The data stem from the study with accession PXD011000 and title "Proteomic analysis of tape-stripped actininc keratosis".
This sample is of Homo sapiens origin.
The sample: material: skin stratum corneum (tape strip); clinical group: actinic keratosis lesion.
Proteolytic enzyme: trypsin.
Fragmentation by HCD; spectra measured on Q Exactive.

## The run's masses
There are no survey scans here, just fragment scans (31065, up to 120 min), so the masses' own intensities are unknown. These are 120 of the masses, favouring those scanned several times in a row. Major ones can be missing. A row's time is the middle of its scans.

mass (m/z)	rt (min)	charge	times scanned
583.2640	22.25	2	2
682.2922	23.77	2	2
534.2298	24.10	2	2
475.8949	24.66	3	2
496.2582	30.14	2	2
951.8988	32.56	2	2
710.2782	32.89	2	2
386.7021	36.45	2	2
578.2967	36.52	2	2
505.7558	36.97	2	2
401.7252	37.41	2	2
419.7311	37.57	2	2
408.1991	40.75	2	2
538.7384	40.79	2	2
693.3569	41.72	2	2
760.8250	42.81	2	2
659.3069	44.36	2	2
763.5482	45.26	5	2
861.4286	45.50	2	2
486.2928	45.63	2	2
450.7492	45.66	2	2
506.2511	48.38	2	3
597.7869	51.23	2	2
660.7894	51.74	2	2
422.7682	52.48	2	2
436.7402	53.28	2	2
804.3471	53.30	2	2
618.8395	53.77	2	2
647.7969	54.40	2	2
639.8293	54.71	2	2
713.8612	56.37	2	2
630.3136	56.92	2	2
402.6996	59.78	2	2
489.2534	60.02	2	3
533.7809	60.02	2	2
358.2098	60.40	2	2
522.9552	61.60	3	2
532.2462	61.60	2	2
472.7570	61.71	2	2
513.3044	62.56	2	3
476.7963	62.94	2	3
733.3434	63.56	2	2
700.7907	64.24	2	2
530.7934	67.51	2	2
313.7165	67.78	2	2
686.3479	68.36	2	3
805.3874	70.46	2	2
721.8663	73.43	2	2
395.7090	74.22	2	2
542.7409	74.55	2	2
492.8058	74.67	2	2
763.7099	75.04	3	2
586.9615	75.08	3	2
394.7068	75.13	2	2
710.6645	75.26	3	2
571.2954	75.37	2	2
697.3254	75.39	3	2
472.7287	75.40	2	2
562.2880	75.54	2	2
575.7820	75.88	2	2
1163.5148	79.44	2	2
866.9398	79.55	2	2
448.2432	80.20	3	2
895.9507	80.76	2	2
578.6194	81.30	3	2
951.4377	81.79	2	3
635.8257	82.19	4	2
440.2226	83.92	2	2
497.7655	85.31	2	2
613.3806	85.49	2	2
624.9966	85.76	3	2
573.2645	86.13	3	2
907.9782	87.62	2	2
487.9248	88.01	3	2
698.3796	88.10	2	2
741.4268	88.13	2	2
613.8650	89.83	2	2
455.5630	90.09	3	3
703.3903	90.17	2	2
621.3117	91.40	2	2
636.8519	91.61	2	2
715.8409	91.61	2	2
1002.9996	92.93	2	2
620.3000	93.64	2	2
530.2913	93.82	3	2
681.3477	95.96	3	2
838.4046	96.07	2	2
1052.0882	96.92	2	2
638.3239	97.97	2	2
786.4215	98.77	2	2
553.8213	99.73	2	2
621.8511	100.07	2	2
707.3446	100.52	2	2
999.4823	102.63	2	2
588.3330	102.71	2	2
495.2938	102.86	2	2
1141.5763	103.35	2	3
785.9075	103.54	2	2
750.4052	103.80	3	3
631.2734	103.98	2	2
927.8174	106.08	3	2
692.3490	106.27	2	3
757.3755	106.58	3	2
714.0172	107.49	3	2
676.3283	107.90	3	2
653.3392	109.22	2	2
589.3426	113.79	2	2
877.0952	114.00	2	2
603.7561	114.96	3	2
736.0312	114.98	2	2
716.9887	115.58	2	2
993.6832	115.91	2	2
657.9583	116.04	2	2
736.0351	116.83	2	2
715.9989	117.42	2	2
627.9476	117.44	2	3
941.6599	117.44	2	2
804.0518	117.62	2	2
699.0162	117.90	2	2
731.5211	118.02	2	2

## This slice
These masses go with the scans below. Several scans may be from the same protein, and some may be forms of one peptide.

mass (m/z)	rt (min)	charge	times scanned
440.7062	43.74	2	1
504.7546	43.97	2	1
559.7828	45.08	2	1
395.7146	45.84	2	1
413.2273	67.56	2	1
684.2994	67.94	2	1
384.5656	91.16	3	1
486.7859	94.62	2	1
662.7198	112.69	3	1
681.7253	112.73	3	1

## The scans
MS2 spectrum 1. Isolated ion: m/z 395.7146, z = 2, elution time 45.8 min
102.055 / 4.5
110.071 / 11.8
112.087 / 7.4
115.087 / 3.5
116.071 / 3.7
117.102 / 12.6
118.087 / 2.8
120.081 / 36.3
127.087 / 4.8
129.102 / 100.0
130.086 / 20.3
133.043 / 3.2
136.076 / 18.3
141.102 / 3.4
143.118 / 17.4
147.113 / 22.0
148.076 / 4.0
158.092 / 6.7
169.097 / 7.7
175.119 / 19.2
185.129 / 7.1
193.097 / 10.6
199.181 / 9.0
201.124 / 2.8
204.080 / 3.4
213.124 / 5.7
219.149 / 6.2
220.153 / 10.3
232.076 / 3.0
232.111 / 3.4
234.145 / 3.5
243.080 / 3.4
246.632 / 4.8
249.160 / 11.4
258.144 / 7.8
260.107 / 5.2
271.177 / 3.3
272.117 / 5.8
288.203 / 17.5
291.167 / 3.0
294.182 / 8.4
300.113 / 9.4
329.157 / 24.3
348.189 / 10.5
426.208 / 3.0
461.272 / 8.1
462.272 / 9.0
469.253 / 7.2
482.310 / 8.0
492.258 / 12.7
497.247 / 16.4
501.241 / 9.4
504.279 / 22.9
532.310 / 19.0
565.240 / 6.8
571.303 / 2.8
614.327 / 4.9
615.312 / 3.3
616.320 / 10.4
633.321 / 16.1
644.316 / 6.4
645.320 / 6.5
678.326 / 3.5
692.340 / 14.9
First choice: RGDPAFK
Match confidence: 0.80
From: TOMM20-like protein 1 (TOMM20L, Q6UXN7), if the peptide is right
Ions assigned:
- imm(R-NH3), 112.087
- imm(F), 120.081
- y1-H2O, 129.102
- y1-NH3, 130.086
- y1, 147.113
- y2, 294.182
- b3, 329.157
- y3-NH3, 348.189
- b4, 426.208
- y4, 462.272
- a5, 469.253
- b5, 497.247
- a6, 616.320
- b6, 644.316

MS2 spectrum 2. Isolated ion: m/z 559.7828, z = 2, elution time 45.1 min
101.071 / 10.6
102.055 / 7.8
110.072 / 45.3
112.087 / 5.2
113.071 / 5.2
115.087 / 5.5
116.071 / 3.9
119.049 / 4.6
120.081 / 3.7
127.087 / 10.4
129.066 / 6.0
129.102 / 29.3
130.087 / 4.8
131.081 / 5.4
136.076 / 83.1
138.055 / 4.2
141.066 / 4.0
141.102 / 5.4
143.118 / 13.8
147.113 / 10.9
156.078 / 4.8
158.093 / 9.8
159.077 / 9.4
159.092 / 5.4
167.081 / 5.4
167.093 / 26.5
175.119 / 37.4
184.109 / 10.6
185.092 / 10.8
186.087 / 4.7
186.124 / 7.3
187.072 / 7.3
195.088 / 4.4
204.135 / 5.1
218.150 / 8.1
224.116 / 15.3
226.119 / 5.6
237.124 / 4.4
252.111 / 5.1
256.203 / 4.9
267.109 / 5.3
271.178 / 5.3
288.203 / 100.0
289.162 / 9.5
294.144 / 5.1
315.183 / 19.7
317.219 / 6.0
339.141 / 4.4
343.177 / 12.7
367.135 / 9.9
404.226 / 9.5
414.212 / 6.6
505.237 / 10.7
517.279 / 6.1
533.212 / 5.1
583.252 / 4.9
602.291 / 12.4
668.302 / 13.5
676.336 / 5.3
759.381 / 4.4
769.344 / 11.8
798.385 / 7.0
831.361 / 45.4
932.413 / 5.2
First choice: not identified

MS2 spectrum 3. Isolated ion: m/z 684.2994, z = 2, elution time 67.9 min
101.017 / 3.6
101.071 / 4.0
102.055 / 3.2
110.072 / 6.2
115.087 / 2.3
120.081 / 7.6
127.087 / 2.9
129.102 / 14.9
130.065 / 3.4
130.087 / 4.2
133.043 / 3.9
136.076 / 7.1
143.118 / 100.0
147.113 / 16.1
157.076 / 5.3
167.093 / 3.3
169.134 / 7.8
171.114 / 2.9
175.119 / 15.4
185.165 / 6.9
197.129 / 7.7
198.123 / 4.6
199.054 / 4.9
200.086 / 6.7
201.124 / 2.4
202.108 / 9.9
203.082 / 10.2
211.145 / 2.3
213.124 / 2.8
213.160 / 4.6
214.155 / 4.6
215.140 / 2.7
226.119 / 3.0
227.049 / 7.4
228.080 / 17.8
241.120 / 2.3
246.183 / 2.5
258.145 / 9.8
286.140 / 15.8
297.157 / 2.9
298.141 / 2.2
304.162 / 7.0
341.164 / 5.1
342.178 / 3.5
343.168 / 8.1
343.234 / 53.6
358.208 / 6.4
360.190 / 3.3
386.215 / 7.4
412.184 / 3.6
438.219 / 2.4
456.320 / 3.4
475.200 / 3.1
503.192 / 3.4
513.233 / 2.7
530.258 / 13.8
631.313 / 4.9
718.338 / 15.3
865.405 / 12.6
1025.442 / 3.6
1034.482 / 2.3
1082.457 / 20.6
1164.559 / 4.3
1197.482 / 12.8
First choice: [+57.0215]-LDGC[+57.0215]FSTPEER
Match confidence: 0.85
From: Alpha-N-acetylgalactosaminidase (NAGA, P17050)
Ions assigned:
- imm(E), 102.055
- imm(F), 120.081
- imm(C(cam)), 133.043
- a1, 143.118
- b1, 171.114
- y1, 175.119
- a2, 258.145
- b2, 286.140
- y2, 304.162
- a4, 475.200
- b4, 503.192
- y4-NH3, 513.233
- y4, 530.258
- y6, 718.338
- y7, 865.405
- y8, 1025.442
- y9, 1082.457
- y10, 1197.482

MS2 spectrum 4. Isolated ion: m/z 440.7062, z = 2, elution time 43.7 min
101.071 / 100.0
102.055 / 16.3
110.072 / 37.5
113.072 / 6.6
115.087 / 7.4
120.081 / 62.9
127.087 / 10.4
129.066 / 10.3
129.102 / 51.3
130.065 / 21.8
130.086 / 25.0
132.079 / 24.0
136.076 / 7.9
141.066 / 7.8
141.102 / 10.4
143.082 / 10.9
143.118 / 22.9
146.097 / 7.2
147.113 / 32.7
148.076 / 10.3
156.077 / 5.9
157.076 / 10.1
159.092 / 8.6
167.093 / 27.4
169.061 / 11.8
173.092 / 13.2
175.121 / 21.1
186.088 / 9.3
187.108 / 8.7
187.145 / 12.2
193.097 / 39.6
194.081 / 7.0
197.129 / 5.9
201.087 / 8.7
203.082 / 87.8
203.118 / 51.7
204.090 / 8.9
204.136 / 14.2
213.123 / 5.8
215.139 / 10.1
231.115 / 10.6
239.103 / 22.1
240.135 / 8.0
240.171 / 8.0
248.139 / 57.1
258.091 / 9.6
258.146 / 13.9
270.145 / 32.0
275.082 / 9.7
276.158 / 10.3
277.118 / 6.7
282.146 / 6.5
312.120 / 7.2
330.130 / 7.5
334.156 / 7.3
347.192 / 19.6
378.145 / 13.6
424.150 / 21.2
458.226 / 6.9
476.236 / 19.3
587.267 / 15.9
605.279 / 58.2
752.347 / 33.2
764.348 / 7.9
First choice: [+57.0215]-AFEEAEK
Match confidence: 0.90
From: Transitional endoplasmic reticulum ATPase (VCP, P55072)
Ions assigned:
- a1, 101.071
- imm(E), 102.055
- imm(F), 120.081
- b1, 129.066
- y1-H2O, 129.102
- y1-NH3, 130.086
- y1, 147.113
- a2, 248.139
- y2-H2O, 258.146
- y2, 276.158
- internal-EEA-H2O, 312.120
- internal-EEA, 330.130
- y3, 347.192
- y4-H2O, 458.226
- y4, 476.236
- y5-H2O, 587.267
- y5, 605.279
- y6, 752.347

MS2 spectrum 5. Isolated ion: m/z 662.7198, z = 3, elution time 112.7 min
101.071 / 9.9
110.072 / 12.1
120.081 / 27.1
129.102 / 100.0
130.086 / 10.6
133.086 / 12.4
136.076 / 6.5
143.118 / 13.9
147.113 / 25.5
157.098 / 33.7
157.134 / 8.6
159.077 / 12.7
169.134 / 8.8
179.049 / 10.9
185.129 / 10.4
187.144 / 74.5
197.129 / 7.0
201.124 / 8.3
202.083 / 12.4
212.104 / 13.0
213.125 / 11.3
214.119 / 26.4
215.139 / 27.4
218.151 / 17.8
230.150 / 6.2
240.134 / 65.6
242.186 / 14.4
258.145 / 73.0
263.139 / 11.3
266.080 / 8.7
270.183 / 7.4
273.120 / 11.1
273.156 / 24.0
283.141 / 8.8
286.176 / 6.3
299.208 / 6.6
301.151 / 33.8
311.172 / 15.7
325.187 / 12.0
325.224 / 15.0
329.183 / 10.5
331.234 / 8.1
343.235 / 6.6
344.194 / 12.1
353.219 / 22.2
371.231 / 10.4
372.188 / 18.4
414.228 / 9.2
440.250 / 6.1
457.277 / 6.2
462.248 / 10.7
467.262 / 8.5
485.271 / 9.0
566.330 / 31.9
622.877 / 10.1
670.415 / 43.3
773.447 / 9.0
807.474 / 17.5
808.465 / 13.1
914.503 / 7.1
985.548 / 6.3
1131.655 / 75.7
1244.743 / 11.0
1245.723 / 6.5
First choice: GVTIASGGVLPNIHPELLAK
Match confidence: 0.99
From: Core histone macro-H2A.1 (MACROH2A1, O75367)
Ions assigned:
- imm(H), 110.072
- a2, 129.102
- y1-NH3, 130.086
- y1, 147.113
- b2, 157.098
- internal-IA-CO, 157.134
- internal-AS, 159.077
- internal-IA, 185.129
- internal-TI-CO, 187.144
- internal-TI-H2O, 197.129
- y2-NH3, 201.124
- internal-SGG, 202.083
- internal-PN, 212.104
- internal-GGV, 214.119
- internal-TI, 215.139
- y2, 218.151
- a3, 230.150
- b3-H2O, 240.134
- b3, 258.145
- internal-GVL, 270.183
- internal-ASGG, 273.120
- internal-TIA, 286.176
- internal-SGGV, 301.151
- internal-LPN, 325.187
- internal-IASG, 329.183
- y3, 331.234
- a4, 343.235
- b4-H2O, 353.219
- b4, 371.231
- internal-PNIH, 462.248
- y10^2+, 566.330
- y11^2+, 622.877
- y6, 670.415
- y7, 807.474
- y16^2+, 808.465
- y10, 1131.655
- y11, 1244.743

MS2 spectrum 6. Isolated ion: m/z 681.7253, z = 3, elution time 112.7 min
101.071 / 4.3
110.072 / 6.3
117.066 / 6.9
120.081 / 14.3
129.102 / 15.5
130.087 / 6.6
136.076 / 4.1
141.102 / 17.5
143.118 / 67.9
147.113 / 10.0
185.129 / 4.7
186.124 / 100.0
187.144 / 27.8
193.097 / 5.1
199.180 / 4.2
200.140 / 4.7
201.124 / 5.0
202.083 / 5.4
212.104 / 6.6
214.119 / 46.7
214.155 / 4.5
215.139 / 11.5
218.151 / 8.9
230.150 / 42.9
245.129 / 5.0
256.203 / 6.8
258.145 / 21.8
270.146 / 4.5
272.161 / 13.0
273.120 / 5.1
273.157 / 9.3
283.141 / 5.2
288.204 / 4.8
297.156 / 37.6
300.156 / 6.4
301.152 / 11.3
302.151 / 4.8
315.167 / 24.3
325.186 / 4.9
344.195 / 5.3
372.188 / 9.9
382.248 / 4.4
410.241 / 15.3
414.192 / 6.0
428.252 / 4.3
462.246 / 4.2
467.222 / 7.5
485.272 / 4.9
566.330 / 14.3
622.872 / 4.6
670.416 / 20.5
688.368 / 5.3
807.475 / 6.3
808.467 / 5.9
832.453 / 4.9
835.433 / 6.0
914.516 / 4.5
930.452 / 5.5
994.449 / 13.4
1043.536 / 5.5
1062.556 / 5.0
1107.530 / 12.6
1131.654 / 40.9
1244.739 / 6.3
First choice: [+57.0215]-GVTIASGGVLPNIHPELLAK
Match confidence: 0.40
From: Core histone macro-H2A.1 (MACROH2A1, O75367), if the peptide is right
Ions assigned:
- imm(H), 110.072
- y1-H2O, 129.102
- y1-NH3, 130.087
- y1, 147.113
- internal-IA, 185.129
- a2, 186.124
- internal-TI-CO, 187.144
- y2-H2O, 200.140
- y2-NH3, 201.124
- internal-SGG, 202.083
- internal-PN, 212.104
- b2, 214.119
- internal-TI, 215.139
- y2, 218.151
- internal-IAS, 272.161
- internal-ASGG, 273.120
- b3-H2O, 297.156
- internal-SGGV, 301.152
- b3, 315.167
- internal-LPN, 325.186
- b4-H2O, 410.241
- b4, 428.252
- internal-PNIH, 462.246
- y10^2+, 566.330
- y11^2+, 622.872
- y6, 670.416
- y7, 807.475
- y16^2+, 808.467
- y10, 1131.654
- y11, 1244.739

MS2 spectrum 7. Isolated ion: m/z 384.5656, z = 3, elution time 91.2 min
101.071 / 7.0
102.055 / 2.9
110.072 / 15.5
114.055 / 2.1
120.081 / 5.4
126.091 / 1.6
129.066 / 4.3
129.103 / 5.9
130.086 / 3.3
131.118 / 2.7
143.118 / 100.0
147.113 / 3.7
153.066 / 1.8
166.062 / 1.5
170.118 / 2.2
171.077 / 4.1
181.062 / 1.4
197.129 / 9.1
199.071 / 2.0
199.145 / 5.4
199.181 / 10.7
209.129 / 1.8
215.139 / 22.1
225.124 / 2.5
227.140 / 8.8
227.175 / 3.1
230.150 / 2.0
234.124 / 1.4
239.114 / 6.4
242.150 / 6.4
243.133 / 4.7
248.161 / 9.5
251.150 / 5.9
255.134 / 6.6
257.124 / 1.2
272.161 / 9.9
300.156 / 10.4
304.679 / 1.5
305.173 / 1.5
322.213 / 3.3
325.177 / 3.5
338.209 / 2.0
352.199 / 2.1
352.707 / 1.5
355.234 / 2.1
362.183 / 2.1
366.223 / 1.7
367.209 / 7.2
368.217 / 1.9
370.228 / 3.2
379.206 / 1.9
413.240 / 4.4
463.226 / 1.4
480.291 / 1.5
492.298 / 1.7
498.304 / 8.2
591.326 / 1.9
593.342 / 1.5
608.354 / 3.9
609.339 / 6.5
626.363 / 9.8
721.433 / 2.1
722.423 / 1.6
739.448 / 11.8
First choice: [+57.0215]-LEILQIHTK
Match confidence: 0.70
From: Transitional endoplasmic reticulum ATPase (VCP, P55072), if the peptide is right
Ions assigned:
- imm(Q), 101.071
- imm(E), 102.055
- imm(H), 110.072
- y1-H2O, 129.103
- y1-NH3, 130.086
- a1, 143.118
- y1, 147.113
- internal-IL-CO, 199.181
- internal-EI-CO, 215.139
- internal-EI-H2O, 225.124
- internal-IL, 227.175
- y2-H2O, 230.150
- internal-HT, 239.114
- internal-LQ, 242.150
- internal-EI, 243.133
- y2, 248.161
- internal-IH, 251.150
- a2, 272.161
- b2, 300.156
- y5-H2O^2+, 304.679
- y5-NH3^2+, 305.173
- internal-IHT, 352.199
- internal-ILQ, 355.234
- y3-H2O, 367.209
- y6^2+, 370.228
- b3, 413.240
- y4-H2O, 480.291
- internal-LQIH, 492.298
- y4, 498.304
- y5-H2O, 608.354
- y5-NH3, 609.339
- y5, 626.363
- y6-H2O, 721.433
- y6-NH3, 722.423
- y6, 739.448

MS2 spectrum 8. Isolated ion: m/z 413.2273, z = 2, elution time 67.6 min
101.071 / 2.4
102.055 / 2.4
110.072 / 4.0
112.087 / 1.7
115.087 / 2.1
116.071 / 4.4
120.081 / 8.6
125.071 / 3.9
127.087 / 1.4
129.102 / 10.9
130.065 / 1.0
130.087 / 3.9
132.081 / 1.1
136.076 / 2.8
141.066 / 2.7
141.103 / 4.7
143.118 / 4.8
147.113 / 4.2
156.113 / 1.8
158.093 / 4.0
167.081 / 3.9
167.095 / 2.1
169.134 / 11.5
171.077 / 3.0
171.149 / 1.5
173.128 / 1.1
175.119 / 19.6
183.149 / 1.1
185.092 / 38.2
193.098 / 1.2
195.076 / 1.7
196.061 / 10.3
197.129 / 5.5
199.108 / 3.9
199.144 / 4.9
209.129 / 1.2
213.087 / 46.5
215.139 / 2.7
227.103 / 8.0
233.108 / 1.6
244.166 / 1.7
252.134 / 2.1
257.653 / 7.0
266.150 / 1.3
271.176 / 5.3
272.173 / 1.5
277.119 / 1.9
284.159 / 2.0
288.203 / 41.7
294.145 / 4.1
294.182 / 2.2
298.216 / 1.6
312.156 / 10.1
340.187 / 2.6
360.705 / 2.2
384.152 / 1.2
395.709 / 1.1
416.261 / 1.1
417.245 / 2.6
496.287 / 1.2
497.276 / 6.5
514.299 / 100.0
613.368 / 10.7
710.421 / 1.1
First choice: DPVPEIR
Match confidence: 0.99
From: Transitional endoplasmic reticulum ATPase (VCP, P55072)
Ions assigned:
- imm(E), 102.055
- imm(R-NH3), 112.087
- y1-NH3, 158.093
- internal-PV-CO, 169.134
- y1, 175.119
- a2, 185.092
- b2-H2O, 195.076
- internal-PV, 197.129
- internal-PE-CO, 199.108
- b2, 213.087
- internal-PE, 227.103
- y4^2+, 257.653
- y2-NH3, 271.176
- a3, 284.159
- y2, 288.203
- b3-H2O, 294.145
- internal-PVP, 294.182
- b3, 312.156
- internal-PEI, 340.187
- y3, 417.245
- y4-H2O, 496.287
- y4-NH3, 497.276
- y4, 514.299
- y5, 613.368
- y6, 710.421

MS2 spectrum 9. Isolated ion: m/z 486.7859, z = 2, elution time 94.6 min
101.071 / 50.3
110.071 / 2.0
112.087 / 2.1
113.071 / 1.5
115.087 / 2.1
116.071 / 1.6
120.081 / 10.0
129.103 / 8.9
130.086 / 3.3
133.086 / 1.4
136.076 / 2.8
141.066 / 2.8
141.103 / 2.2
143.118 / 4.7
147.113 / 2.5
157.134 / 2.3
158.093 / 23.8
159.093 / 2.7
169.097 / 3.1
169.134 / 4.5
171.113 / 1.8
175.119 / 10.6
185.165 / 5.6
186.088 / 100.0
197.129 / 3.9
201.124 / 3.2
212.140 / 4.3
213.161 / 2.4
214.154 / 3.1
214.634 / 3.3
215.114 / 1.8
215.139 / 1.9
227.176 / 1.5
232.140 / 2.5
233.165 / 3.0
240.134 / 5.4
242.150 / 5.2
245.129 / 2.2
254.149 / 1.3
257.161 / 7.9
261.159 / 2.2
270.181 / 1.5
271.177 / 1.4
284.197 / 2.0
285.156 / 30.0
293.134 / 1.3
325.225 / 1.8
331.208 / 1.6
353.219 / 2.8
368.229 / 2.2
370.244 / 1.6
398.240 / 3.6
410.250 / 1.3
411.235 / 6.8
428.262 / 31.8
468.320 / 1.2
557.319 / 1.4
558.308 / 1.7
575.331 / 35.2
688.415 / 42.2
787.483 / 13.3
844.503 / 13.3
First choice: [+57.0215]-AGVIFPVGR
Match confidence: 0.90
From: Core histone macro-H2A.1 (MACROH2A1, O75367) (or a close relative)
Ions assigned:
- a1, 101.071
- imm(R-NH3), 112.087
- imm(F), 120.081
- a2, 158.093
- internal-PV-CO, 169.134
- y1, 175.119
- internal-VI-CO, 185.165
- b2, 186.088
- internal-PV, 197.129
- internal-VI, 213.161
- y4^2+, 214.634
- y2-NH3, 215.114
- y2, 232.140
- internal-IF-CO, 233.165
- internal-FP, 245.129
- internal-PVG, 254.149
- a3, 257.161
- internal-IF, 261.159
- internal-GVI, 270.181
- b3, 285.156
- y3, 331.208
- a4, 370.244
- b4, 398.240
- y4-H2O, 410.250
- y4-NH3, 411.235
- y4, 428.262
- y5-NH3, 558.308
- y5, 575.331
- y6, 688.415
- y7, 787.483
- y8, 844.503

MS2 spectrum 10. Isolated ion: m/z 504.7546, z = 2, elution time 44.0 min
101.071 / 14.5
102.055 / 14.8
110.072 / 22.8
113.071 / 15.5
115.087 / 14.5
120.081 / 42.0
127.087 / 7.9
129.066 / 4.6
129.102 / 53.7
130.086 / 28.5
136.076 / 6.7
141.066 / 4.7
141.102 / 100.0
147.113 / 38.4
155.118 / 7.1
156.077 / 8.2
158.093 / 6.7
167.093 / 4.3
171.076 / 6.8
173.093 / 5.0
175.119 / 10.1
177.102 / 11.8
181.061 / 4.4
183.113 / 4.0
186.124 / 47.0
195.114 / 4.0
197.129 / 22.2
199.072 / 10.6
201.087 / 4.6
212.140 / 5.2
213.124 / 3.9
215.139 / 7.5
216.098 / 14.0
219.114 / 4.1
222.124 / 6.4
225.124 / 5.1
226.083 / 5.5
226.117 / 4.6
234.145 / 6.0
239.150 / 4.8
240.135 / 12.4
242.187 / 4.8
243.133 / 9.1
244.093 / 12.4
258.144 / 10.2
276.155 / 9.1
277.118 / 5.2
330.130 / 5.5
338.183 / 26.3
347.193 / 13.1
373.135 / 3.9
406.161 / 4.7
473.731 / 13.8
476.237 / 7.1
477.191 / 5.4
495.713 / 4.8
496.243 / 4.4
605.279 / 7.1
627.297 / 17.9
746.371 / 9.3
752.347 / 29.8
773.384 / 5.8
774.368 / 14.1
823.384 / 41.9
Relative to scan 4, this peptide measures about 128.10 Da heavier. The peaks in common include that scan's y1, y2, y3, y4, y5 and y6.
First choice: [+57.0215]-KAFEEAEK
Match confidence: 0.90
From: Transitional endoplasmic reticulum ATPase (VCP, P55072)
Ions assigned:
- imm(E), 102.055
- imm(F), 120.081
- y1-H2O, 129.102
- y1-NH3, 130.086
- y1, 147.113
- b1, 186.124
- b2-H2O, 239.150
- b2-NH3, 240.135
- y2-H2O, 258.144
- y2, 276.155
- internal-EEA, 330.130
- y3, 347.193
- internal-FEE, 406.161
- y4, 476.237
- precursor-NH3^2+, 496.243
- y5, 605.279
- y6, 752.347
- y7, 823.384

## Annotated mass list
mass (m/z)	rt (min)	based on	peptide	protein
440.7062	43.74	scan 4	[+57.0215]-AFEEAEK	VCP
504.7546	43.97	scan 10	[+57.0215]-KAFEEAEK	VCP
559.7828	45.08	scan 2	unknown	-
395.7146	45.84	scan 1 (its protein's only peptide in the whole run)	RGDPAFK (uncertain)	TOMM20L, if the peptide is right (rests on one peptide)
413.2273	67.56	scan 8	DPVPEIR	VCP
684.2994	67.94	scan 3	[+57.0215]-LDGC[+57.0215]FSTPEER	NAGA
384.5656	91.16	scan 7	[+57.0215]-LEILQIHTK (uncertain)	VCP, if the peptide is right
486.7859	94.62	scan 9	[+57.0215]-AGVIFPVGR	MACROH2A1 (or a close relative)
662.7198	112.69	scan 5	GVTIASGGVLPNIHPELLAK	MACROH2A1
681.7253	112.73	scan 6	[+57.0215]-GVTIASGGVLPNIHPELLAK (only a guess)	MACROH2A1, if the peptide is right

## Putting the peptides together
- Scans 4, 8 and 10: 3 peptides of Transitional endoplasmic reticulum ATPase (VCP, P55072). These scans cover residues 288-295 and 726-732 of its 806 residues. Scan 7 may belong here too.
- Scans 5 and 9: 2 peptides of Core histone macro-H2A.1 (MACROH2A1, O75367). These scans cover residues 19-27 and 97-116 of its 369 residues. 1 of the peptides could also come from a close relative. Scan 6 may belong here too.